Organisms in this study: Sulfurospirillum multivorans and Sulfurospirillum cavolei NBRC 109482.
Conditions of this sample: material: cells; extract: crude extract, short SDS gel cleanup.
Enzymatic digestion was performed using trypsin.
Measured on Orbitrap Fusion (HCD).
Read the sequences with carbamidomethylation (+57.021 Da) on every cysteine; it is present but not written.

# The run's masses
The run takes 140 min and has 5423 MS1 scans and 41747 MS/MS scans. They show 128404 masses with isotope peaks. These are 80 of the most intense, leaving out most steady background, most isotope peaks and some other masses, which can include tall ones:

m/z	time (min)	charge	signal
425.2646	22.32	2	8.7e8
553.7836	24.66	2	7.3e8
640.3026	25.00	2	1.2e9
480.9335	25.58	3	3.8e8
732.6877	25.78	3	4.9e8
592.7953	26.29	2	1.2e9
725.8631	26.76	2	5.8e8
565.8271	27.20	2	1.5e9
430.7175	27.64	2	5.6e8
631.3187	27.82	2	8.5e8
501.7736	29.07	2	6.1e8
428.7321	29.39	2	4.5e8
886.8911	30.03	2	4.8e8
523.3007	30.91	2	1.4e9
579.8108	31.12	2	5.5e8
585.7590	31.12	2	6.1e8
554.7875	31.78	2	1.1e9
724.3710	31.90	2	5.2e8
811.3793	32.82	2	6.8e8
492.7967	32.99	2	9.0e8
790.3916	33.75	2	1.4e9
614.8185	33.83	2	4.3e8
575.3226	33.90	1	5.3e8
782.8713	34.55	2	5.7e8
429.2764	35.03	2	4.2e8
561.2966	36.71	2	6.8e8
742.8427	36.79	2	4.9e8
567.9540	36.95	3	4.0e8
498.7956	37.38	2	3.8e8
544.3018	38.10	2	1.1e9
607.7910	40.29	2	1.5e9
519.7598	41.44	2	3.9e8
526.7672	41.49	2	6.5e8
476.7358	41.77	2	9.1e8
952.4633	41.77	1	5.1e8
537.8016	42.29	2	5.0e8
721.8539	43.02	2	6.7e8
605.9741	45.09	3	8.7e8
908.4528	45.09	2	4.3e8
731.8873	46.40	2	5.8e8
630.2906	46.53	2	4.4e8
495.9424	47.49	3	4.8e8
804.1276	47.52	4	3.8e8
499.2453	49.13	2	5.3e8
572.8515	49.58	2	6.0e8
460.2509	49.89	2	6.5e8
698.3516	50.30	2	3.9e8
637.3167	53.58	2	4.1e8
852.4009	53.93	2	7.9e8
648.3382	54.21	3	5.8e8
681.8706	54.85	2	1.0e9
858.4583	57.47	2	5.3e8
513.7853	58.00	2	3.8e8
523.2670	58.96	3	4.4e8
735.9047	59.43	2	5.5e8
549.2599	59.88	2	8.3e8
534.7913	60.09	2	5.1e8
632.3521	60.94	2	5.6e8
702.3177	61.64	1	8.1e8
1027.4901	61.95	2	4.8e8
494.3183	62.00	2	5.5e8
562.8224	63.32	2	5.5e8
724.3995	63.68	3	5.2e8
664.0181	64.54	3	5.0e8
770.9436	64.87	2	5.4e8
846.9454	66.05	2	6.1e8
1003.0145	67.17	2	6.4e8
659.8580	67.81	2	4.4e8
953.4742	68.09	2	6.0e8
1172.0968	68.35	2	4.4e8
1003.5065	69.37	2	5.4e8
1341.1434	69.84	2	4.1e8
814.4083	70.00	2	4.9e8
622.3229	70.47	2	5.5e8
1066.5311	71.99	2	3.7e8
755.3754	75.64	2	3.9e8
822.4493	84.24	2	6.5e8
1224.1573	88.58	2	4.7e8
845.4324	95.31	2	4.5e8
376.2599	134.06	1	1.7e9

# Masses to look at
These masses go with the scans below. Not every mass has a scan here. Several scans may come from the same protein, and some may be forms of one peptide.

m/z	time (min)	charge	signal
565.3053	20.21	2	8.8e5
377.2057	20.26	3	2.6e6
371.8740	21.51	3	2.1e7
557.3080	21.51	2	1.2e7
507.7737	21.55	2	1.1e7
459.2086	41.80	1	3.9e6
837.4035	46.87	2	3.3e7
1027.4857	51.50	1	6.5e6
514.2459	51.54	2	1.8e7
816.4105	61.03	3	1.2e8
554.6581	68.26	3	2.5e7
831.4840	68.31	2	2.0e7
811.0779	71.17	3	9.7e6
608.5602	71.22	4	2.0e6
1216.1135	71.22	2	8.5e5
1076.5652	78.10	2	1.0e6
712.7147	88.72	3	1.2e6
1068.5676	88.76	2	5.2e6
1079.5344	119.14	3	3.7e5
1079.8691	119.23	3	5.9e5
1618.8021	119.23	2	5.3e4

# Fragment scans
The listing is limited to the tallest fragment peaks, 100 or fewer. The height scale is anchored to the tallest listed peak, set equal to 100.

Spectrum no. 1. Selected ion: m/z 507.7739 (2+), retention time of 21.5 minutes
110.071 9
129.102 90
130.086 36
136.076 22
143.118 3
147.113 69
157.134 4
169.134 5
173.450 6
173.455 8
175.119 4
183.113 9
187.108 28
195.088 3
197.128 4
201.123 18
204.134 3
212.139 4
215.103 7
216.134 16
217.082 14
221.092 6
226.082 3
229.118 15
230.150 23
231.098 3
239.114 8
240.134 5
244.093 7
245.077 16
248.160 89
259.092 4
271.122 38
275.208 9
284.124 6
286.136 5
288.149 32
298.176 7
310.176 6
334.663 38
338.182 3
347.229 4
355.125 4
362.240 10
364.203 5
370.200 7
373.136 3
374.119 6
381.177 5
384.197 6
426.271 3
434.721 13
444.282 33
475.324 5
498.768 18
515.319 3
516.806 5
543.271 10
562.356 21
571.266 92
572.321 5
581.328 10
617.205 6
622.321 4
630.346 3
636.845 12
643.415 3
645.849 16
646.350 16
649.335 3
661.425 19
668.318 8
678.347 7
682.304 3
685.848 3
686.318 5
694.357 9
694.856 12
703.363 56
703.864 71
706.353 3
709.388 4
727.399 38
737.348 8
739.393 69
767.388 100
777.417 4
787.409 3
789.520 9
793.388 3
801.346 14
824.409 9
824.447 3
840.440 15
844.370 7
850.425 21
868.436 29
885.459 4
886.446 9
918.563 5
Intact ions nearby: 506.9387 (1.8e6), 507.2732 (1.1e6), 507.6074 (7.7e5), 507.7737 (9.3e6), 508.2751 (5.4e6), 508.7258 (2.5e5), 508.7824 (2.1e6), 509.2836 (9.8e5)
Interpreted peaks:
- y1 +K, 147.113
- y2 +T, 248.160
- y3 +V, 347.229
- y4 +P, 444.282
- y6 +GE, 630.346
- y7 +P, 727.399
- y7++, 364.203
- b2 +MR, 288.149
- b5 +PGE, 571.266
- b5++, 286.136
- b6 +P, 668.318
- b6++, 334.663
- b7 +V, 767.388
- b7++, 384.197
- b8 +T, 868.436
- b8++, 434.721
- y1-H2O, 129.102
- y1-NH3, 130.086
- y2-H2O, 230.150
- y4-H2O, 426.271
- y7-H2O, 709.388
- b2-NH3, 271.122
- b8-H2O, 850.425
- a5, 543.271
- a7, 739.393
- a8, 840.440
- precursor-H2O++, 498.768
- PV-CO internal, 169.134
- VT-H2O internal, 183.113
- PV internal, 197.128
- VT internal, 201.123
- PGE internal, 284.124
- PVT internal, 298.176
- PGEP internal, 381.177
Leading candidate: MRPGEPVTK
Probability correct: 99%
From: DNA-directed RNA polymerase subunit beta (rpoB, A0AA86AJL6)

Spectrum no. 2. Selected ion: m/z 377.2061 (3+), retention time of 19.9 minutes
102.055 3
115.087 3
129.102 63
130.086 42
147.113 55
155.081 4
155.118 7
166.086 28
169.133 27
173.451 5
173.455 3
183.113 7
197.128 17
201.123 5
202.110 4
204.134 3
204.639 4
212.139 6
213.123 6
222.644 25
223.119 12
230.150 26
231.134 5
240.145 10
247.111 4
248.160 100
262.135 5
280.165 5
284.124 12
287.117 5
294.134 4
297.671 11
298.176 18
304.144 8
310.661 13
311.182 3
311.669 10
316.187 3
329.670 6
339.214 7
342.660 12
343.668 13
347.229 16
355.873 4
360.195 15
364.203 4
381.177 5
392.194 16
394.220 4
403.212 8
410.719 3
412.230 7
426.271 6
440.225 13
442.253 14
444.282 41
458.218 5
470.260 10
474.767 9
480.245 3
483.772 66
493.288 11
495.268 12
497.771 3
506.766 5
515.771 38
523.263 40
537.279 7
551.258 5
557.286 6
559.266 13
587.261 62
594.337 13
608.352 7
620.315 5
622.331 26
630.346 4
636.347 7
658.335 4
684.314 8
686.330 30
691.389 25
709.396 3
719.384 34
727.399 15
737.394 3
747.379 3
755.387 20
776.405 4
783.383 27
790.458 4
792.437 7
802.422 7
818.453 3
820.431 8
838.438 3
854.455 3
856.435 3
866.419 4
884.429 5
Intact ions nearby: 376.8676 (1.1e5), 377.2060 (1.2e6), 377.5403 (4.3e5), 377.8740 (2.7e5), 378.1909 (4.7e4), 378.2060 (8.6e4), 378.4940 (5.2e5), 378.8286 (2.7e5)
Relative to scan 1, the neutral mass is about 115.06 Da heavier. Shared peaks include that scan's y1, y2, y3, y4, y6, y7 and y7++. Moved by the same mass, divided by the ion's charge: scan 1's b2 to 403.212 (b3 here), b5 to 686.330 (b6 here), b5++ to 343.668 (b6++ here), b6 to 783.383 (b7 here), b6++ to 392.194 (b7++ here).
Interpreted peaks:
- y1 +K, 147.113
- y2 +T, 248.160
- y3 +V, 347.229
- y4 +P, 444.282
- y4++, 222.644
- y6 +GE, 630.346
- y7 +P, 727.399
- y7++, 364.203
- y8++ +R, 442.253
- y9++ +M[Oxidation], 515.771
- b2 +VM[Oxidation], 247.111
- b3 +R, 403.212
- b3++, 202.110
- b5 +PG, 557.286
- b6 +E, 686.330
- b6++, 343.668
- b7 +P, 783.383
- b7++, 392.194
- y1-H2O, 129.102
- y1-NH3, 130.086
- y2-H2O, 230.150
- y2-NH3, 231.134
- y4-H2O, 426.271
- y9-CH4SO++, 483.772
- y9-H2O++, 506.766
- b2-CH4SO, 183.113
- b3-CH4SO, 339.214
- b5-CH4SO, 493.288
- b6-CH4SO, 622.331
- b7-CH4SO, 719.384
- b8-CH4SO, 818.453
- a6, 658.335
- a7, 755.387
- precursor-CH4SO+++, 355.873
- PVT-H2O internal, 280.165
- PGE internal, 284.124
- PVT internal, 298.176
- RPG internal, 311.182
- PGEP internal, 381.177
- RPGE internal, 440.225
- M[Oxidation]RPG internal, 458.218
- PGEPV internal, 480.245
- Imm-E, 102.055
Leading candidate: VM[Oxidation]RPGEPVTK
Probability correct: 99%
From: DNA-directed RNA polymerase subunit beta (rpoB, A0AA86AJL6)

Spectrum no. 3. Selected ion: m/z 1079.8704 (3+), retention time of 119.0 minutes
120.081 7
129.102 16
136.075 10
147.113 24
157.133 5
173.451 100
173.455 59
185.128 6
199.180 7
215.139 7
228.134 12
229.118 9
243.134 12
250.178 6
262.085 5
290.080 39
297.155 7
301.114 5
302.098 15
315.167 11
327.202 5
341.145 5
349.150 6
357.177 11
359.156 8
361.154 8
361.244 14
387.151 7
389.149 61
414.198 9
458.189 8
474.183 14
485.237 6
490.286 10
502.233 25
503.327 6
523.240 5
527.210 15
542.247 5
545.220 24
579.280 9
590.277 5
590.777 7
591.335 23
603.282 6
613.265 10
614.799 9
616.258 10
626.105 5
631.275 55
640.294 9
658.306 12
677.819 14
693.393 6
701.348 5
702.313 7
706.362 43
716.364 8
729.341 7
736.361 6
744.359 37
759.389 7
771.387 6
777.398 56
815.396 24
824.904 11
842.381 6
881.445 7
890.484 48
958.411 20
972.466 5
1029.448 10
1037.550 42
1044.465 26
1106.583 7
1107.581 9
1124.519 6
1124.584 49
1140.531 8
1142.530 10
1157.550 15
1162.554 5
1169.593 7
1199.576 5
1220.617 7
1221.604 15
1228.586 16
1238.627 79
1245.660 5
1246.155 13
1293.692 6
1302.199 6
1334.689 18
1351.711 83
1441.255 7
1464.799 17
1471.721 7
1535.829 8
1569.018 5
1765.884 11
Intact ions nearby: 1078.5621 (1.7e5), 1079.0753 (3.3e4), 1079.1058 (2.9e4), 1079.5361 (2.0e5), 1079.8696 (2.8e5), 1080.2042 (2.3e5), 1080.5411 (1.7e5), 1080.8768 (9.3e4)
Interpreted peaks:
- y1 +K, 147.113
- y3 +TL, 361.244
- y4 +E, 490.286
- y5 +T, 591.335
- y6 +D, 706.362
- y7 +A, 777.398
- y8 +I, 890.484
- y9 +F, 1037.550
- y10 +S, 1124.584
- y11 +N, 1238.627
- y12 +I, 1351.711
- y13 +I, 1464.799
- y14 +A, 1535.829
- y16 +DD, 1765.884
- b2 +CE, 290.080
- b3 +V, 389.149
- b4 +I, 502.233
- b5 +E, 631.275
- b6 +I, 744.359
- b7 +A, 815.396
- b9 +ND, 1044.465
- b10 +L, 1157.550
- b11 +A, 1228.586
- b14 +SGV, 1471.721
- y1-H2O, 129.102
- y7-H2O, 759.389
- y11-H2O, 1220.617
- y11-NH3, 1221.604
- y12-NH3, 1334.689
- b5-H2O, 613.265
- b10-NH3, 1140.531
- a2, 262.085
- a3, 361.154
- a5, 603.282
- a6, 716.364
- IA-CO internal, 157.133
- IA internal, 185.128
- TL internal, 215.139
- IN internal, 228.134
- EV internal, 229.118
- IE internal, 243.134
- INS-H2O internal, 297.155
- AND internal, 301.114
- DDA internal, 302.098
- INS internal, 315.167
- NSF internal, 349.150
- SGVD internal, 359.156
- GVDD internal, 387.151
- IAND internal, 414.198
- Imm-F, 120.081
Leading candidate: CEVIEIANDLASGVDDAIINSFIADTETLK at M+1
Probability correct: 99%
From: DNA-directed RNA polymerase subunit beta (rpoB, A0AA86AJL6)

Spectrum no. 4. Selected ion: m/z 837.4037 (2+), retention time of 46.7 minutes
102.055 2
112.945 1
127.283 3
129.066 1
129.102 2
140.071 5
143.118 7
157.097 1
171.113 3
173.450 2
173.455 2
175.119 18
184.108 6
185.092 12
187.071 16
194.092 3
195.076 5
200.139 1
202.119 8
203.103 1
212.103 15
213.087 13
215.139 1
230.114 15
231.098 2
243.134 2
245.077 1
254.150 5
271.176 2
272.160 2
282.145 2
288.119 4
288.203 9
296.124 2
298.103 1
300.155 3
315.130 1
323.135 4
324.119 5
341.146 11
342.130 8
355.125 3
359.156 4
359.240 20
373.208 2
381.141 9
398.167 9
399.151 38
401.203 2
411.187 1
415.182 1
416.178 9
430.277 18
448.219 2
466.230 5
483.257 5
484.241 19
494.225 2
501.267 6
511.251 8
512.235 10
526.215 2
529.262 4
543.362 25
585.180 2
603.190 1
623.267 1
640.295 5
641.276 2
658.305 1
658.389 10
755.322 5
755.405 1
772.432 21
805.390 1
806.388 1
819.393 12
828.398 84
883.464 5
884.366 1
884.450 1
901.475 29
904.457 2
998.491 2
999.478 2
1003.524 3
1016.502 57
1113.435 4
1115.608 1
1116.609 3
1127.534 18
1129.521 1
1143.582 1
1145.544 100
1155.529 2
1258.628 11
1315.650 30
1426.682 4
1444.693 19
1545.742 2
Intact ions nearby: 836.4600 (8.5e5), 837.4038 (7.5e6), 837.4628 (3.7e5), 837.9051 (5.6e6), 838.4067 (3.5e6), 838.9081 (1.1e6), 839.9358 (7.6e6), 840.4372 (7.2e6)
Interpreted peaks:
- y1 +R, 175.119
- y2 +I, 288.203
- y3 +A, 359.240
- y4 +A, 430.277
- y5 +L, 543.362
- y6 +D, 658.389
- y7 +N, 772.432
- y8 +E, 901.475
- y9 +D, 1016.502
- y10 +E, 1145.544
- y11 +I, 1258.628
- y12 +G, 1315.650
- y13 +E, 1444.693
- y14 +T, 1545.742
- b2 +QT, 230.114
- b3 +E, 359.156
- b4 +G, 416.178
- b5 +I, 529.262
- b6 +E, 658.305
- y2-NH3, 271.176
- y7-NH3, 755.405
- y8-H2O, 883.464
- y8-NH3, 884.450
- y9-H2O, 998.491
- y9-NH3, 999.478
- y10-H2O, 1127.534
- y13-H2O, 1426.682
- b2-H2O, 212.103
- b2-NH3, 213.087
- b3-H2O, 341.146
- b3-NH3, 342.130
- b4-H2O, 398.167
- b4-NH3, 399.151
- b5-H2O, 511.251
- b5-NH3, 512.235
- b6-H2O, 640.295
- b6-NH3, 641.276
- b7-H2O, 755.322
- b8-H2O, 884.366
- b10-H2O, 1113.435
- a2, 202.119
- a5, 501.267
- precursor-H2O++, 828.398
- GI-CO internal, 143.118
- GI internal, 171.113
- EG internal, 187.071
- TE-CO internal, 203.103
- IE-CO internal, 215.139
- TE internal, 231.098
- IE internal, 243.134
- ED internal, 245.077
- EGI-H2O internal, 282.145
- TEG internal, 288.119
- EGI internal, 300.155
- TEGI internal, 401.203
- GIED internal, 415.182
- Imm-E, 102.055
Leading candidate: QTEGIEDENDLAAIR
Probability correct: 99%
From: DNA-directed RNA polymerase subunit beta (rpoB, A0AA86AJL6)

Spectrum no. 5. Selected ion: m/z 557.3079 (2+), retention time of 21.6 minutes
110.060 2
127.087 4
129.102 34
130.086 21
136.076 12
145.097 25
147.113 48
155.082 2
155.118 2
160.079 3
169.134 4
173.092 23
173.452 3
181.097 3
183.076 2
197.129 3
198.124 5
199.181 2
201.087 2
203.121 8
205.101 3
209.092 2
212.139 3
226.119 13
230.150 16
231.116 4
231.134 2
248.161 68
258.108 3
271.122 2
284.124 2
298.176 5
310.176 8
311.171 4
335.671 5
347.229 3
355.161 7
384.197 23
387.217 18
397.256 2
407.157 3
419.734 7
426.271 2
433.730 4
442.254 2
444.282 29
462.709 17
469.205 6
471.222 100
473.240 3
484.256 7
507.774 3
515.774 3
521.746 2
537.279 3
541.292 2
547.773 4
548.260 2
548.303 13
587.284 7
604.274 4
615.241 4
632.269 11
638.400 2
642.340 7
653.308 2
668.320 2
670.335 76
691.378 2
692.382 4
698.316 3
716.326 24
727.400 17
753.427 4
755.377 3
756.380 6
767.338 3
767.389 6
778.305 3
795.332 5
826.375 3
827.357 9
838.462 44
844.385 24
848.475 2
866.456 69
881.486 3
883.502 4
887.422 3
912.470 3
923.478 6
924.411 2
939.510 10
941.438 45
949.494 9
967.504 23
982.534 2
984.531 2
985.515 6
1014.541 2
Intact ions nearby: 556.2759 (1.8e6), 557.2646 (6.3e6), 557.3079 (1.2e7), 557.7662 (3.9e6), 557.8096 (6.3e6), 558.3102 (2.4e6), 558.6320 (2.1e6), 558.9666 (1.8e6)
Against scan 2, the neutral mass is about 16.00 Da lighter. Shared peaks include that scan's y1, y2, y3, y4, y7 and y8++. Shifted by that mass, divided by the ion's charge: that scan's b2 to 231.116, b3 to 387.217, b5 to 541.292, b6 to 670.335, b6++ to 335.671.
Interpreted peaks:
- y1 +K, 147.113
- y2 +T, 248.161
- y3 +V, 347.229
- y4 +P, 444.282
- y7 +PGE, 727.400
- y8 +R, 883.502
- y8++, 442.254
- y9 +M, 1014.541
- y9++, 507.774
- b2 +VM, 231.116
- b3 +R, 387.217
- b5 +PG, 541.292
- b6 +E, 670.335
- b6++, 335.671
- b7 +P, 767.389
- b7++, 384.197
- b8 +V, 866.456
- b8++, 433.730
- b9 +T, 967.504
- b9++, 484.256
- y1-H2O, 129.102
- y1-NH3, 130.086
- y2-H2O, 230.150
- y2-NH3, 231.134
- y4-H2O, 426.271
- b6-NH3, 653.308
- b9-H2O, 949.494
- a2, 203.121
- a6, 642.340
- a8, 838.462
- a9, 939.510
- precursor-H2O++, 548.303
- PG-CO internal, 127.087
- PG internal, 155.082
- PV-CO internal, 169.134
- PV internal, 197.129
- PGE internal, 284.124
- PVT internal, 298.176
Leading candidate: VMRPGEPVTK
Probability correct: 99%
From: DNA-directed RNA polymerase subunit beta (rpoB, A0AA86AJL6)
Looks chimeric with: MTQDIQHIK [z=2] - y3 397.256, y5 638.400, y6 753.427, y7 881.486, y8 982.534

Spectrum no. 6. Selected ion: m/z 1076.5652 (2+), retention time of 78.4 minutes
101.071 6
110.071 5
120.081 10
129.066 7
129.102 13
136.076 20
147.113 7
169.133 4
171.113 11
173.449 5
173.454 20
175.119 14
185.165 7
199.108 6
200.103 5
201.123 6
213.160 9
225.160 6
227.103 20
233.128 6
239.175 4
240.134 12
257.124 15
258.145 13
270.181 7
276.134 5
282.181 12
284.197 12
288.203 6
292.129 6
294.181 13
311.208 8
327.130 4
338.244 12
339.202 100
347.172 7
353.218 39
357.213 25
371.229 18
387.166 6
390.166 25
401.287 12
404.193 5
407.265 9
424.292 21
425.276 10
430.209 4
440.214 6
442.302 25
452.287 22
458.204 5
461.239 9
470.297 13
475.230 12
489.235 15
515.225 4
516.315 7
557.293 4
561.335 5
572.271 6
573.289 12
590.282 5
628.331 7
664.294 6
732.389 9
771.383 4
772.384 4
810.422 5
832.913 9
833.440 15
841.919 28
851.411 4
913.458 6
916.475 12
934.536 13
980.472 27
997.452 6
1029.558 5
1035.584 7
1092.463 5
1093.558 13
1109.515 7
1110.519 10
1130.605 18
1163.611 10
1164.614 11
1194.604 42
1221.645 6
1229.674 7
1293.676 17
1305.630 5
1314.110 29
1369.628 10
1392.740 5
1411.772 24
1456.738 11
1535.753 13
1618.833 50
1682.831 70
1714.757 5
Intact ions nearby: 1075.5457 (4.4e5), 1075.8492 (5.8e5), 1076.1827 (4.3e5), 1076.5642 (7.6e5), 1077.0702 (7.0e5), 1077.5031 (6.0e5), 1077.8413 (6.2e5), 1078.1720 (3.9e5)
Interpreted peaks:
- y1 +R, 175.119
- y2 +I, 288.203
- y3 +I, 401.287
- y4 +D, 516.315
- y6 +SE, 732.389
- y7 +T, 833.440
- y8 +M[Oxidation], 980.472
- y9 +I, 1093.558
- y10 +T, 1194.604
- y11 +V, 1293.676
- y12 +Y, 1456.738
- y14 +PE, 1682.831
- y14++, 841.919
- b2 +LG, 171.113
- b3 +L, 284.197
- b4 +S, 371.229
- b5 +V, 470.297
- y5-NH3, 628.331
- y8-CH4SO, 916.475
- y9-CH4SO, 1029.558
- y10-CH4SO, 1130.605
- y11-CH4SO, 1229.674
- y12-CH4SO, 1392.740
- y14-CH4SO, 1618.833
- y14-H2O++, 832.913
- b4-H2O, 353.218
- b5-H2O, 452.287
- a5, 442.302
- GLS-H2O internal, 240.134
- GLS internal, 258.145
- GLSV internal, 357.213
- PEY internal, 390.166
- VPEY internal, 489.235
- PEYVT internal, 590.282
- Imm-Y, 136.076
Leading candidate: LGLSVPEYVTIM[Oxidation]TSEDIIR
Probability correct: 99%
From: DNA-directed RNA polymerase subunit beta (rpoB, A0AA86AJL6)
Looks chimeric with: SEYTIKEPGVYQFYVDPVPYFEPAEEK [z=3] - y1 147.113, y5 573.289, b7 851.411, y9 1109.515, y11 1305.630

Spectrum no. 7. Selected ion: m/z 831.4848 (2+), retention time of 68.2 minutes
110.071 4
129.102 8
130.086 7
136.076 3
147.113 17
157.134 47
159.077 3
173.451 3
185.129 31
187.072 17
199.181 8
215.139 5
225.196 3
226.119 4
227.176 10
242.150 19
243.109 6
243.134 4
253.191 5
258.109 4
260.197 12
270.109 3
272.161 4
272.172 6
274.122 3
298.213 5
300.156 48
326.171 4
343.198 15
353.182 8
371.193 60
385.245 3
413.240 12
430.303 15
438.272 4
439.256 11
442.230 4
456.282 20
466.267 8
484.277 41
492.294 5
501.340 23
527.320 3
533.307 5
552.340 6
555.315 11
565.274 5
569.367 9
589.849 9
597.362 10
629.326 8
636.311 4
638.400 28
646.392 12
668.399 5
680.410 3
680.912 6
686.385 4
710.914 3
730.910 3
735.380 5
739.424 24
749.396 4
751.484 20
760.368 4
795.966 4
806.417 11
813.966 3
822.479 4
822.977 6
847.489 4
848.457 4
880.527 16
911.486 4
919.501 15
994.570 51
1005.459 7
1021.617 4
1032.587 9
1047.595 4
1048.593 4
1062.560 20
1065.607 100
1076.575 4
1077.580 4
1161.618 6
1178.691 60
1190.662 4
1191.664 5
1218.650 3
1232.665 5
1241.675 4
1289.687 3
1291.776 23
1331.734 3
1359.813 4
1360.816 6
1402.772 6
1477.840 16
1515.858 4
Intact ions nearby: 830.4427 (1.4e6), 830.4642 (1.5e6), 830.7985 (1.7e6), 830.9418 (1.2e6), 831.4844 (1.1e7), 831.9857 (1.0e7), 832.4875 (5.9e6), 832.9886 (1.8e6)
Interpreted peaks:
- y1 +K, 147.113
- y2 +I, 260.197
- y4 +GL, 430.303
- y5 +A, 501.340
- y6 +H, 638.400
- y7 +L, 751.484
- y8 +E, 880.527
- y9 +N, 994.570
- y10 +A, 1065.607
- y10++, 533.307
- y11 +L, 1178.691
- y11++, 589.849
- y12 +L, 1291.776
- y12++, 646.392
- y13++ +E, 710.914
- y14 +G, 1477.840
- y14++, 739.424
- y15++ +I, 795.966
- b2 +AI, 185.129
- b3 +G, 242.150
- b4 +E, 371.193
- b5 +L, 484.277
- b6 +L, 597.362
- b7 +A, 668.399
- b9 +NE, 911.486
- b11 +LH, 1161.618
- b12 +A, 1232.665
- b13 +G, 1289.687
- b14 +L, 1402.772
- b15 +I, 1515.858
- y1-H2O, 129.102
- y1-NH3, 130.086
- y10-H2O, 1047.595
- y14-NH3++, 730.910
- b4-H2O, 353.182
- b5-H2O, 466.267
- a2, 157.134
- a4, 343.198
- a5, 456.282
- a6, 569.367
- precursor-H2O++, 822.479
- precursor-NH3++, 822.977
- GE-CO internal, 159.077
- GE internal, 187.072
- LL-CO internal, 199.181
- EL-CO internal, 215.139
- LL internal, 227.176
- EL internal, 243.134
- LLA internal, 298.213
- IGE internal, 300.156
- IGEL internal, 413.240
- Imm-H, 110.071
- y10-H2O isotope, 1048.593
Leading candidate: AIGELLANELHAGLIK
Probability correct: 99%
From: DNA-directed RNA polymerase subunit beta (rpoB, A0AA86AJL6)

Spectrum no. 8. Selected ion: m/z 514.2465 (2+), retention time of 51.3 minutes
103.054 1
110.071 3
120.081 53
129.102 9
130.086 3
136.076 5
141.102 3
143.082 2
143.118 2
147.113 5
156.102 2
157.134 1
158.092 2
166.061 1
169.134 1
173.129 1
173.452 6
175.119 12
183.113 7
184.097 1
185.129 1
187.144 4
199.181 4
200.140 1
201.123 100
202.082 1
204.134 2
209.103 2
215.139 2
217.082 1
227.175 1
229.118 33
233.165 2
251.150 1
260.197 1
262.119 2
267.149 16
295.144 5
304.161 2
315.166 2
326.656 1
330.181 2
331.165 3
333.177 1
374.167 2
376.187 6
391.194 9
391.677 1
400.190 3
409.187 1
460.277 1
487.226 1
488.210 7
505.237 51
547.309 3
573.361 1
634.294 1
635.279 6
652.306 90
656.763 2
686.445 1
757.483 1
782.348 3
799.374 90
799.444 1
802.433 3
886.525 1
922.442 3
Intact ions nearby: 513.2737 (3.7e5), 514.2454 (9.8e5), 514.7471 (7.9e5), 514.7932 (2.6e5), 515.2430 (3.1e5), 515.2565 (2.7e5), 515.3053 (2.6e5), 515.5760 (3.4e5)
Interpreted peaks:
- y1 +R, 175.119
- y2 +E, 304.161
- y3 +S, 391.194
- y4 +N, 505.237
- y5 +F, 652.306
- y5++, 326.656
- y6 +F, 799.374
- y6++, 400.190
- b2 +DL, 229.118
- b3 +F, 376.187
- y1-NH3, 158.092
- y3-NH3, 374.167
- y4-H2O, 487.226
- y4-NH3, 488.210
- y5-H2O, 634.294
- y5-NH3, 635.279
- y6-NH3, 782.348
- y6-NH3++, 391.677
- a2, 201.123
- NS internal, 202.082
- SE internal, 217.082
- FN internal, 262.119
- FF-CO internal, 267.149
- FF internal, 295.144
- FFN internal, 409.187
- Imm-F, 120.081
Leading candidate: DLFFNSER
Probability correct: 99%
From: DNA-directed RNA polymerase subunit beta (rpoB, A0AA86AJL6)

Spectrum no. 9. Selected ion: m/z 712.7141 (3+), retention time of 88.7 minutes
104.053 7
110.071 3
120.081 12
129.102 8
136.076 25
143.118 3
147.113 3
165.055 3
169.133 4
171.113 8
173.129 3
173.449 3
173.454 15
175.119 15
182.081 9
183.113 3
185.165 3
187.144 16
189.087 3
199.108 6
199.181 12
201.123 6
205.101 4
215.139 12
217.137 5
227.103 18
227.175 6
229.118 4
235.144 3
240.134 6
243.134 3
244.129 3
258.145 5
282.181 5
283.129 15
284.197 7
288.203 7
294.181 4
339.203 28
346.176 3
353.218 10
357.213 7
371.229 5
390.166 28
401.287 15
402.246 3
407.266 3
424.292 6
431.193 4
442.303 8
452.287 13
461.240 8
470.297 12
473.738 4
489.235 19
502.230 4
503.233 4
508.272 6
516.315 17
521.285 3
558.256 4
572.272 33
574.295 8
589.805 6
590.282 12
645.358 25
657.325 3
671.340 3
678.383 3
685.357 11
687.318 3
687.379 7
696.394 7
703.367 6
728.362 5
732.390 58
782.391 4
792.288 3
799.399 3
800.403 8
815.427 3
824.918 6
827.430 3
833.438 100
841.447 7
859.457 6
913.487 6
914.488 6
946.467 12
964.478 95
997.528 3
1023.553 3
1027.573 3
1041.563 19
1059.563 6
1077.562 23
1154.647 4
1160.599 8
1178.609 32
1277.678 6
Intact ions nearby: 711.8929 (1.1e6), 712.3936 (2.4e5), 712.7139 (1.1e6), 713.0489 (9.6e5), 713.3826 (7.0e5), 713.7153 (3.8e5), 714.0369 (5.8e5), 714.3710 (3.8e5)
Compared with scan 6, the neutral mass is about 16.00 Da lighter. Shared peaks include scan 6's b4, b5, y1, y2, y3, y4, y6 and y7. Moved by the same mass: that scan's y8 to 964.478, y9 to 1077.562, y10 to 1178.609, y11 to 1277.678.
Interpreted peaks:
- y1 +R, 175.119
- y2 +I, 288.203
- y3 +I, 401.287
- y4 +D, 516.315
- y5 +E, 645.358
- y6 +S, 732.390
- y7 +T, 833.438
- y8 +M, 964.478
- y9 +I, 1077.562
- y10 +T, 1178.609
- y10++, 589.805
- y11 +V, 1277.678
- b2 +LG, 171.113
- b3 +L, 284.197
- b4 +S, 371.229
- b5 +V, 470.297
- b7 +PE, 696.394
- b8 +Y, 859.457
- y7-H2O, 815.427
- y8-H2O, 946.467
- y8-H2O++, 473.738
- y10-H2O, 1160.599
- y14-H2O++, 824.918
- b4-H2O, 353.218
- b5-H2O, 452.287
- b7-H2O, 678.383
- b8-H2O, 841.447
- b10-H2O, 1041.563
- b11-H2O, 1154.647
- a2, 143.118
- a5, 442.303
- LS-CO internal, 173.129
- LS-H2O internal, 183.113
- TI-CO internal, 187.144
- TS internal, 189.087
- PE-CO internal, 199.108
- II-CO internal, 199.181
- LS internal, 201.123
- TI internal, 215.139
- PE internal, 227.103
- II internal, 227.175
- DI internal, 229.118
- GLS-H2O internal, 240.134
- GLS internal, 258.145
- GLSV internal, 357.213
- PEY internal, 390.166
- VPEY internal, 489.235
- PEYVT internal, 590.282
- PEYVTI internal, 703.367
- Imm-M, 104.053
- Imm-Y, 136.076
Leading candidate: LGLSVPEYVTIMTSEDIIR
Probability correct: 99%
From: DNA-directed RNA polymerase subunit beta (rpoB, A0AA86AJL6)

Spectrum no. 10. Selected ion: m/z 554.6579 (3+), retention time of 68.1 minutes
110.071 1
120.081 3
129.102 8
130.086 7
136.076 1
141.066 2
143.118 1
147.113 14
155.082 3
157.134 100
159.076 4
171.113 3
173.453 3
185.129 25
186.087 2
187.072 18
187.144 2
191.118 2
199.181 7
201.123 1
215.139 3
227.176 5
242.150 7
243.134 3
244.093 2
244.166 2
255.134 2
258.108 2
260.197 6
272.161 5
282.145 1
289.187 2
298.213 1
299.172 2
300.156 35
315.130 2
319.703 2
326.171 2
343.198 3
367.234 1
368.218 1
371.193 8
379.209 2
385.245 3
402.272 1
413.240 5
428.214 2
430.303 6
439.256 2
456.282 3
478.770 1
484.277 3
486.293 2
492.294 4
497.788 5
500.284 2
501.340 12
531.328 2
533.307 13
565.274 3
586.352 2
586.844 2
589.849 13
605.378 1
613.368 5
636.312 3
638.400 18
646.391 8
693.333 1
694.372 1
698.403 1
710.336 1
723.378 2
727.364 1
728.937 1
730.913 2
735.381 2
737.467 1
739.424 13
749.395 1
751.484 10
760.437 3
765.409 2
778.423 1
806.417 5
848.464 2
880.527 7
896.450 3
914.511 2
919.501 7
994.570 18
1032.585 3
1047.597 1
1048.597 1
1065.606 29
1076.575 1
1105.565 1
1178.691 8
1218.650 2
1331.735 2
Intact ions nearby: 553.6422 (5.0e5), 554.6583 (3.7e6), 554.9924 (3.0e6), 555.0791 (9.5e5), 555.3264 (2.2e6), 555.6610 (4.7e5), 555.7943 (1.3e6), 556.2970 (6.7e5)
Same neutral mass as scan 7, at another charge and at about the same time. Shared peaks include that scan's y8, y9, y10, y10++, y11, y11++, y12++ and y14++.
Interpreted peaks:
- y1 +K, 147.113
- y2 +I, 260.197
- y3++ +L, 187.144
- y4 +G, 430.303
- y5 +A, 501.340
- y6 +H, 638.400
- y6++, 319.703
- y7 +L, 751.484
- y8 +E, 880.527
- y9 +N, 994.570
- y9++, 497.788
- y10 +A, 1065.606
- y10++, 533.307
- y11 +L, 1178.691
- y11++, 589.849
- y12++ +L, 646.391
- y14++ +GE, 739.424
- b2 +AI, 185.129
- b3 +G, 242.150
- b4 +E, 371.193
- b5 +L, 484.277
- y1-H2O, 129.102
- y1-NH3, 130.086
- y10-H2O, 1047.597
- y14-NH3++, 730.913
- b8-NH3, 765.409
- a2, 157.134
- a4, 343.198
- a5, 456.282
- IG-CO internal, 143.118
- GE-CO internal, 159.076
- IG internal, 171.113
- AN internal, 186.087
- GE internal, 187.072
- LL-CO internal, 199.181
- EL-CO internal, 215.139
- LL internal, 227.176
- EL internal, 243.134
- NE internal, 244.093
- IGE-H2O internal, 282.145
- LLA internal, 298.213
- LAN internal, 299.172
- IGE internal, 300.156
- ANE internal, 315.130
- LHAG internal, 379.209
- IGEL internal, 413.240
- LANE internal, 428.214
- Imm-H, 110.071
- y10-H2O isotope, 1048.597
Leading candidate: AIGELLANELHAGLIK
Probability correct: 99%
From: DNA-directed RNA polymerase subunit beta (rpoB, A0AA86AJL6)

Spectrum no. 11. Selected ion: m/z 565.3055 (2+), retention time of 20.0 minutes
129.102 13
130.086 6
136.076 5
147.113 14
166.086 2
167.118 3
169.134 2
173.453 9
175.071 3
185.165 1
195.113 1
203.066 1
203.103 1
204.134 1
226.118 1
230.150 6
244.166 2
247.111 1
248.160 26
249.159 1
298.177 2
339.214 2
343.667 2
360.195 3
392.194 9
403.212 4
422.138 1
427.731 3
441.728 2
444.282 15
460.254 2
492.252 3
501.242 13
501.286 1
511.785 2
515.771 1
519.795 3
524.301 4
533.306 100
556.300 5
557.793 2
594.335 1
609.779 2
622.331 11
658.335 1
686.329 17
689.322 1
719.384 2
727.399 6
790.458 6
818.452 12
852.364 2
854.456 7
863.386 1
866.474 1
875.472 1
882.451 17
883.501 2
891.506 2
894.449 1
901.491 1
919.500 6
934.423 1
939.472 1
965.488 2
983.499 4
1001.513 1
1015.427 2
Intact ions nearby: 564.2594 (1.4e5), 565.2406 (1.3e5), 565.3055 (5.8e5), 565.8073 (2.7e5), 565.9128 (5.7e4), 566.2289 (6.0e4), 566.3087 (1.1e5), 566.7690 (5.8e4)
The same neutral mass as scan 2, in a different charge state and at about the same time. Recurring here: scan 2's b6, b6++, b7++, y1, y2, y4, y7 and y9++.
Interpreted peaks:
- y1 +K, 147.113
- y2 +T, 248.160
- y4 +PV, 444.282
- y7 +PGE, 727.399
- y8 +R, 883.501
- y9++ +M[Oxidation], 515.771
- b2 +VM[Oxidation], 247.111
- b3 +R, 403.212
- b6 +PGE, 686.329
- b6++, 343.667
- b7++ +P, 392.194
- b8 +V, 882.451
- b8++, 441.728
- b9 +T, 983.499
- b9++, 492.252
- y1-H2O, 129.102
- y1-NH3, 130.086
- y2-H2O, 230.150
- y8-NH3, 866.474
- b3-CH4SO, 339.214
- b6-CH4SO, 622.331
- b7-CH4SO, 719.384
- b8-CH4SO, 818.452
- b9-CH4SO, 919.500
- b9-H2O, 965.488
- a6, 658.335
- a8, 854.456
- precursor-CH4SO++, 533.306
- precursor-H2O++, 556.300
- PVT internal, 298.177
Leading candidate: VM[Oxidation]RPGEPVTK
Probability correct: 99%
From: DNA-directed RNA polymerase subunit beta (rpoB, A0AA86AJL6)

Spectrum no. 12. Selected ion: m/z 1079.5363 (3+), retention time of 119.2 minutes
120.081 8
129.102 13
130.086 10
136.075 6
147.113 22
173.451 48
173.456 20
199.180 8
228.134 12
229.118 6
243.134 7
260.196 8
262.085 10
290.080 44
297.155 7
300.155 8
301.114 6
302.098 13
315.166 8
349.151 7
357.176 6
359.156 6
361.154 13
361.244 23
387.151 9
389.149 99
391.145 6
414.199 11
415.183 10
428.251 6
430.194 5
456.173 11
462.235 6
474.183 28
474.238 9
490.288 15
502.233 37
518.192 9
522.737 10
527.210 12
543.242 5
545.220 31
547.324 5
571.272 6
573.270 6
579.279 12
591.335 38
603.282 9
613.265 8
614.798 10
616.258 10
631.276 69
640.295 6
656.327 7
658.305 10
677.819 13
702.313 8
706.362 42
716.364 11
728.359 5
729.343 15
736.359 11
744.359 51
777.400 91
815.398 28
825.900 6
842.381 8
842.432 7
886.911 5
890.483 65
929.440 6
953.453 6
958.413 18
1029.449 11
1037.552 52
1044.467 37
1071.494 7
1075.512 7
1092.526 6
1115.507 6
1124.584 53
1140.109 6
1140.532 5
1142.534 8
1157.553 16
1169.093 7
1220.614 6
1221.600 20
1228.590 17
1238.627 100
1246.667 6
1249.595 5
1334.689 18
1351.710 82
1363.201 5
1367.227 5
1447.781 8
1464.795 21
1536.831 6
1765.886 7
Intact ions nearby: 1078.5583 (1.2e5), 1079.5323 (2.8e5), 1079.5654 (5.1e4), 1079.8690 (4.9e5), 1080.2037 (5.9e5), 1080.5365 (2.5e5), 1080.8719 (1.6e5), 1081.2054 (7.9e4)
Interpreted peaks:
- y1 +K, 147.113
- y2 +L, 260.196
- y3 +T, 361.244
- y4 +E, 490.288
- y5 +T, 591.335
- y6 +D, 706.362
- y7 +A, 777.400
- y8 +I, 890.483
- y9 +F, 1037.552
- y10 +S, 1124.584
- y11 +N, 1238.627
- y12 +I, 1351.710
- y13 +I, 1464.795
- y16 +DDA, 1765.886
- b2 +CE, 290.080
- b3 +V, 389.149
- b4 +I, 502.233
- b5 +E, 631.276
- b6 +I, 744.359
- b7 +A, 815.398
- b8 +N, 929.440
- b9 +D, 1044.467
- b10 +L, 1157.553
- b11 +A, 1228.590
- y1-H2O, 129.102
- y1-NH3, 130.086
- y11-H2O, 1220.614
- y11-NH3, 1221.600
- y12-NH3, 1334.689
- y13-NH3, 1447.781
- b5-H2O, 613.265
- b10-NH3, 1140.532
- a2, 262.085
- a3, 361.154
- a4, 474.238
- a5, 603.282
- a6, 716.364
- IN internal, 228.134
- EV internal, 229.118
- IE internal, 243.134
- INS-H2O internal, 297.155
- DLA internal, 300.155
- AND internal, 301.114
- DDA internal, 302.098
- INS internal, 315.166
- NSF internal, 349.151
- SGVD internal, 359.156
- GVDD internal, 387.151
- IAND internal, 414.199
- DDAI internal, 415.183
- IINS internal, 428.251
- INSF internal, 462.235
- Imm-F, 120.081
Leading candidate: CEVIEIANDLASGVDDAIINSFIADTETLK
Probability correct: 99%
From: DNA-directed RNA polymerase subunit beta (rpoB, A0AA86AJL6)

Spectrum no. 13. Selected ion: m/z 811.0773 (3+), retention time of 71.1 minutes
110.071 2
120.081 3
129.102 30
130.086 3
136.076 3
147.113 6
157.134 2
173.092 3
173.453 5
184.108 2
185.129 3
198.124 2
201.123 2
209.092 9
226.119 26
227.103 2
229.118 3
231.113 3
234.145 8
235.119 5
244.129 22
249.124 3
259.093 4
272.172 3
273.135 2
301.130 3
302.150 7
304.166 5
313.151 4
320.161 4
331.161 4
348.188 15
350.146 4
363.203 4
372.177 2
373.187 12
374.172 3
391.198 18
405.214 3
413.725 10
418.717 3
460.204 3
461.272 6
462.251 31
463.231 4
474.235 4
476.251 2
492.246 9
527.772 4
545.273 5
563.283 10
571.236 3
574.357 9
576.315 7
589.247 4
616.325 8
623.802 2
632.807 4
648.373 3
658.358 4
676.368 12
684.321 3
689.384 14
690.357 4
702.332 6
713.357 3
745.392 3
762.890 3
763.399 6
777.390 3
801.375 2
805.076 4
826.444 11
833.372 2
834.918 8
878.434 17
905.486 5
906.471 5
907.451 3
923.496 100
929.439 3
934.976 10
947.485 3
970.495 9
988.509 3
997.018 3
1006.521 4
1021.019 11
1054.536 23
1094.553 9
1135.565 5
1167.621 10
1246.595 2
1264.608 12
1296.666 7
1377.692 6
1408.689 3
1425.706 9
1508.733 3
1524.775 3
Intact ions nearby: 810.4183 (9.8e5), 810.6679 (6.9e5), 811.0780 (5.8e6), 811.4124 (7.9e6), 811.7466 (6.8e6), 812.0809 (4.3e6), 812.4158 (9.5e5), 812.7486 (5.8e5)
Interpreted peaks:
- y1 +K, 147.113
- y2 +S, 234.145
- y3 +N, 348.188
- y4 +I, 461.272
- y5 +L, 574.357
- y6 +D, 689.384
- y7 +H, 826.444
- y7++, 413.725
- y8 +P, 923.496
- y8++, 462.251
- y9 +M, 1054.536
- y9++, 527.772
- y10 +L, 1167.621
- y11 +E, 1296.666
- y12 +E, 1425.706
- y12++, 713.357
- y13 +V, 1524.775
- y13++, 762.890
- y15++ +GS, 834.918
- y16++ +S, 878.434
- y17++ +L, 934.976
- y18++ +A, 970.495
- y19++ +T, 1021.019
- y20++ +F, 1094.553
- b2 +DK, 244.129
- b3 +F, 391.198
- b4 +T, 492.246
- b5 +A, 563.283
- b6 +L, 676.368
- b7 +S, 763.399
- b9 +GS, 907.451
- b10 +V, 1006.521
- b11 +E, 1135.565
- b12 +E, 1264.608
- b12++, 632.807
- b13 +L, 1377.692
- b14 +M, 1508.733
- b17++ +PHD, 929.439
- y1-H2O, 129.102
- y1-NH3, 130.086
- y3-NH3, 331.161
- y7-NH3++, 405.214
- y8-H2O, 905.486
- y8-NH3, 906.471
- y12-NH3, 1408.689
- b2-H2O, 226.119
- b2-NH3, 227.103
- b3-H2O, 373.187
- b3-NH3, 374.172
- b4-H2O, 474.235
- b5-H2O, 545.273
- b6-H2O, 658.358
- b7-H2O, 745.392
- b10-H2O, 988.509
- b12-H2O, 1246.595
- b12-H2O++, 623.802
- a3, 363.203
- a6, 648.373
- precursor-H2O+++, 805.076
- AL-CO internal, 157.134
- TA internal, 173.092
- AL internal, 185.129
- LS internal, 201.123
- VE internal, 229.118
- FT-H2O internal, 231.113
- PH internal, 235.119
- FT internal, 249.124
- EE internal, 259.093
- FTA-H2O internal, 302.150
- FTA internal, 320.161
- PHD internal, 350.146
- EEL internal, 372.177
- PHDL internal, 463.231
- PHDLI internal, 576.315
- PHDLIN internal, 690.357
- Imm-H, 110.071
- Imm-F, 120.081
Leading candidate: DKFTALSGSVEELMPHDLINSK
Probability correct: 99%
From: DNA-directed RNA polymerase subunit beta (rpoB, A0AA86AJL6)

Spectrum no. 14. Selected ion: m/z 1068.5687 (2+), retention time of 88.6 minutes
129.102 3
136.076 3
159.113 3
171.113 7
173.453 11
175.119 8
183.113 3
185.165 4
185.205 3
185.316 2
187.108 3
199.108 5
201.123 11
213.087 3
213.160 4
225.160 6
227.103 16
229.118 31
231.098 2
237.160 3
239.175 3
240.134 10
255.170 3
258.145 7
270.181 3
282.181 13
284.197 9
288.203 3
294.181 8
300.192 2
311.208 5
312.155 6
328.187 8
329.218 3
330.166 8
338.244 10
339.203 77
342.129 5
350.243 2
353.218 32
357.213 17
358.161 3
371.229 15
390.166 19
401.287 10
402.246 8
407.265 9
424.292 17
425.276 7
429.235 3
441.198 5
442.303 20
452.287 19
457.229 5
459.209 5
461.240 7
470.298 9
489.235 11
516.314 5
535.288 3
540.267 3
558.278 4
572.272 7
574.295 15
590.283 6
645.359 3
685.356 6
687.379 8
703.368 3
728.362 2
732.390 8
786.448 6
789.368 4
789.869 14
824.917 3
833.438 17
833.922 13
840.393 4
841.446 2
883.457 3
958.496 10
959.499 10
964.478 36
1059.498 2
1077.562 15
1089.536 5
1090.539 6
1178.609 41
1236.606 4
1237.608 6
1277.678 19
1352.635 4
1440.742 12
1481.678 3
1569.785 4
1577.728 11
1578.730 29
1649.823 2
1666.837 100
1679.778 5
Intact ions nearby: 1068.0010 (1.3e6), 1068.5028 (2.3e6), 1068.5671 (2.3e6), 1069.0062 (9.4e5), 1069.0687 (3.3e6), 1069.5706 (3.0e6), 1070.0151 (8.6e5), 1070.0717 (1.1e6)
The same neutral mass as scan 9, in a different charge state and at about the same time. Shared peaks include that scan's y4, y5, y6, y7, y8, y9, y10 and y11.
Interpreted peaks:
- y1 +R, 175.119
- y2 +I, 288.203
- y3 +I, 401.287
- y4 +D, 516.314
- y5 +E, 645.359
- y6 +S, 732.390
- y7 +T, 833.438
- y8 +M, 964.478
- y9 +I, 1077.562
- y10 +T, 1178.609
- y11 +V, 1277.678
- y12 +Y, 1440.742
- y13 +E, 1569.785
- y14 +P, 1666.837
- y14++, 833.922
- y15++ +V, 883.457
- b2 +LG, 171.113
- b3 +L, 284.197
- b4 +S, 371.229
- b5 +V, 470.298
- y14-NH3, 1649.823
- y14-H2O++, 824.917
- b4-H2O, 353.218
- b5-H2O, 452.287
- b8-H2O, 841.446
- a5, 442.303
- GLS-H2O internal, 240.134
- GLS internal, 258.145
- LSV-H2O internal, 282.181
- LSV internal, 300.192
- GLSV internal, 357.213
- EDI internal, 358.161
- PEY internal, 390.166
- VPEY internal, 489.235
- PEYVT internal, 590.283
- PEYVTI internal, 703.368
- Imm-Y, 136.076
Leading candidate: LGLSVPEYVTIMTSEDIIR
Probability correct: 99%
From: DNA-directed RNA polymerase subunit beta (rpoB, A0AA86AJL6)
Looks chimeric with: VEVETPEDFMGDVIGDLNR [z=2] - b2 229.118, b3 328.187, y3 402.246, b4 457.229, b5 558.278, y5 574.295, y6 687.379, y7 786.448, y9 958.496, y10 1089.536, y11 1236.606, y14 1577.728

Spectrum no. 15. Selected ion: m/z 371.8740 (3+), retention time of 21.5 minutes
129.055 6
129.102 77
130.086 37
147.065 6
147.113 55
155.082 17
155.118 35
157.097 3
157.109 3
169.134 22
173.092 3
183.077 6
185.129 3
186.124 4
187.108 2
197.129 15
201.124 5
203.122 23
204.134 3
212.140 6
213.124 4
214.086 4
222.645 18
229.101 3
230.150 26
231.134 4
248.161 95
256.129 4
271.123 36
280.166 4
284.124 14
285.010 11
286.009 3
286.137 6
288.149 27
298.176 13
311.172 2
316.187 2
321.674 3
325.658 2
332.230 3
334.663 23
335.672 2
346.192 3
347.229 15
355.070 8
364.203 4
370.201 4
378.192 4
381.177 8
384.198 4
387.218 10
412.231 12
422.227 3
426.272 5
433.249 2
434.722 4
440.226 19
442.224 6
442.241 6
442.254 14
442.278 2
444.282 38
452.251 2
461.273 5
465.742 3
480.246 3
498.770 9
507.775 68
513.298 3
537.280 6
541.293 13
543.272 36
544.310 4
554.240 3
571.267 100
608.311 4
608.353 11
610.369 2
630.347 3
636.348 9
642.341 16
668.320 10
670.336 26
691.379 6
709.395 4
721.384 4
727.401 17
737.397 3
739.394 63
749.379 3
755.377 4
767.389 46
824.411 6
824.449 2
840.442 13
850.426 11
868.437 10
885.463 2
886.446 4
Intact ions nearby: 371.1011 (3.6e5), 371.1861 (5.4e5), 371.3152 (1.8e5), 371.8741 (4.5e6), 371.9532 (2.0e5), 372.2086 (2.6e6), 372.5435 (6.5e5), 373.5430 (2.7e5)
The same neutral mass as scan 5, at another charge and at about the same time. The peaks in common include that scan's b7++, y1, y2, y3, y4, y7, y8++ and y9++.
Interpreted peaks:
- y1 +K, 147.113
- y2 +T, 248.161
- y3 +V, 347.229
- y4 +P, 444.282
- y4++, 222.645
- y6 +GE, 630.347
- y7 +P, 727.401
- y7++, 364.203
- y8++ +R, 442.254
- y9++ +M, 507.775
- b3 +VMR, 387.218
- b5 +PG, 541.293
- b6 +E, 670.336
- b6++, 335.672
- b7 +P, 767.389
- b7++, 384.198
- y1-H2O, 129.102
- y1-NH3, 130.086
- y2-H2O, 230.150
- y2-NH3, 231.134
- y4-H2O, 426.272
- y7-H2O, 709.395
- y8-H2O++, 433.249
- y9-H2O++, 498.770
- b7-H2O, 749.379
- a2, 203.122
- a5, 513.298
- a6, 642.341
- a7, 739.394
- PG internal, 155.082
- PV-CO internal, 169.134
- PV internal, 197.129
- VT internal, 201.124
- PVT-H2O internal, 280.166
- PGE internal, 284.124
- MR internal, 288.149
- PVT internal, 298.176
- PGEP internal, 381.177
- RPGE internal, 440.226
- MRPG internal, 442.224
- PGEPV internal, 480.246
Leading candidate: VMRPGEPVTK
Probability correct: 99%
From: DNA-directed RNA polymerase subunit beta (rpoB, A0AA86AJL6)

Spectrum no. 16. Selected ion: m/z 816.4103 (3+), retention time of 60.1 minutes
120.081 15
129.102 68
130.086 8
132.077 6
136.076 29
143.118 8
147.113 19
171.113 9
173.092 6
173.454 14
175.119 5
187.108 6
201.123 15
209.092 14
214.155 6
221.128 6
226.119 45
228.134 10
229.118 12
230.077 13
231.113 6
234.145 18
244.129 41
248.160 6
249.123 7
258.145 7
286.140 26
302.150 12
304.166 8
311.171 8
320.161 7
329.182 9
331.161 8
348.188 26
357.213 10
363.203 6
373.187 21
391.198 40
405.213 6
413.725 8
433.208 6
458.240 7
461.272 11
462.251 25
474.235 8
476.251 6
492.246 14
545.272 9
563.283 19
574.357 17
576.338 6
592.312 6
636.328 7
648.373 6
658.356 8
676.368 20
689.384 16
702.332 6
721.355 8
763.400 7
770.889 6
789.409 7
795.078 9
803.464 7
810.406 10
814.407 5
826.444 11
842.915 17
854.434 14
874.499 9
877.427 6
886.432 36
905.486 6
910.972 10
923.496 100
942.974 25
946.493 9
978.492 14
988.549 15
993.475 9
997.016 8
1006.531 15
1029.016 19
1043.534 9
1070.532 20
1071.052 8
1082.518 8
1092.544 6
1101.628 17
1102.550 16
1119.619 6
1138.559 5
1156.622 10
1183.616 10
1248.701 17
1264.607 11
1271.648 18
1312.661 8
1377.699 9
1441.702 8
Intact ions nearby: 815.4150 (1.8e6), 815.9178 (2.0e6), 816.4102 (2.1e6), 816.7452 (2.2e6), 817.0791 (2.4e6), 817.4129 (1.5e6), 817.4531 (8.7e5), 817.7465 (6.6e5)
Compared with scan 13, the neutral mass is about 16.00 Da heavier. Shared peaks include scan 13's y3, y4, y5, y6, y7, y7++, y8 and y8++. Shifted by that mass, divided by the ion's charge: that scan's y9 to 1070.532, y10 to 1183.616, y11 to 1312.661, y12 to 1441.702, y12++ to 721.355.
Interpreted peaks:
- y1 +K, 147.113
- y2 +S, 234.145
- y3 +N, 348.188
- y4 +I, 461.272
- y5 +L, 574.357
- y6 +D, 689.384
- y7 +H, 826.444
- y7++, 413.725
- y8 +P, 923.496
- y8++, 462.251
- y9 +M[Oxidation], 1070.532
- y10 +L, 1183.616
- y10++, 592.312
- y11 +E, 1312.661
- y12 +E, 1441.702
- y12++, 721.355
- y13++ +V, 770.889
- y14++ +S, 814.407
- y15++ +G, 842.915
- y16++ +S, 886.432
- y17++ +L, 942.974
- y18++ +A, 978.492
- y19++ +T, 1029.016
- y20++ +F, 1102.550
- b2 +DK, 244.129
- b3 +F, 391.198
- b4 +T, 492.246
- b5 +A, 563.283
- b6 +L, 676.368
- b7 +S, 763.400
- b10 +GSV, 1006.531
- b12 +EE, 1264.607
- b13 +L, 1377.699
- y1-H2O, 129.102
- y1-NH3, 130.086
- y3-NH3, 331.161
- y7-NH3++, 405.213
- y8-H2O, 905.486
- y10-CH4SO, 1119.619
- y16-CH4SO++, 854.434
- y16-H2O++, 877.427
- y17-CH4SO++, 910.972
- y18-CH4SO++, 946.493
- y19-CH4SO++, 997.016
- b2-H2O, 226.119
- b3-H2O, 373.187
- b4-H2O, 474.235
- b5-H2O, 545.272
- b6-H2O, 658.356
- a3, 363.203
- a6, 648.373
- precursor-CH4SO+++, 795.078
- precursor-H2O+++, 810.406
- TA internal, 173.092
- SV internal, 187.108
- LS internal, 201.123
- FT-CO internal, 221.128
- IN internal, 228.134
- VE internal, 229.118
- FT-H2O internal, 231.113
- FT internal, 249.123
- LSG internal, 258.145
- FTA-H2O internal, 302.150
- FTA internal, 320.161
- ALSG internal, 329.182
- Imm-F, 120.081
Leading candidate: DKFTALSGSVEELM[Oxidation]PHDLINSK
Probability correct: 99%
From: DNA-directed RNA polymerase subunit beta (rpoB, A0AA86AJL6)

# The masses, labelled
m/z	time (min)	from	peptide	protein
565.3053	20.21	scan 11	VM[Oxidation]RPGEPVTK	rpoB
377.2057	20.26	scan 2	VM[Oxidation]RPGEPVTK	rpoB
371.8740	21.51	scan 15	VMRPGEPVTK	rpoB
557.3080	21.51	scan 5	VMRPGEPVTK	rpoB
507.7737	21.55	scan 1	MRPGEPVTK	rpoB
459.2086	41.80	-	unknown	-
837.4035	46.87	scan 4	QTEGIEDENDLAAIR	rpoB
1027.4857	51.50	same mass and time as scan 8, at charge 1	DLFFNSER	rpoB
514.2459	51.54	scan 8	DLFFNSER	rpoB
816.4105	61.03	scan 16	DKFTALSGSVEELM[Oxidation]PHDLINSK	rpoB
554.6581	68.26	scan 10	AIGELLANELHAGLIK	rpoB
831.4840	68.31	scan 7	AIGELLANELHAGLIK	rpoB
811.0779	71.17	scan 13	DKFTALSGSVEELMPHDLINSK	rpoB
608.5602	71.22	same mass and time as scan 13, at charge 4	DKFTALSGSVEELMPHDLINSK	rpoB
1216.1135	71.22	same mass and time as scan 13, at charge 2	DKFTALSGSVEELMPHDLINSK	rpoB
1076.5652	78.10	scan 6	LGLSVPEYVTIM[Oxidation]TSEDIIR	rpoB
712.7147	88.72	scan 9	LGLSVPEYVTIMTSEDIIR	rpoB
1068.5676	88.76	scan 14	LGLSVPEYVTIMTSEDIIR	rpoB
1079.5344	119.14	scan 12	CEVIEIANDLASGVDDAIINSFIADTETLK	rpoB
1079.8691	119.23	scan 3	CEVIEIANDLASGVDDAIINSFIADTETLK at M+1	rpoB
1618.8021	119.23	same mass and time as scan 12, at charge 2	CEVIEIANDLASGVDDAIINSFIADTETLK	rpoB

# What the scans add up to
- Scans 1, 2, 3, 4, 5, 6, 7, 8, 9, 10, 11, 12, 13, 14, 15 and 16: 8 peptides of DNA-directed RNA polymerase subunit beta (rpoB, A0AA86AJL6). These scans cover residues 333-362, 366-380, 384-393, 402-409, 424-442, 470-485 and 492-513 of its 1385 residues.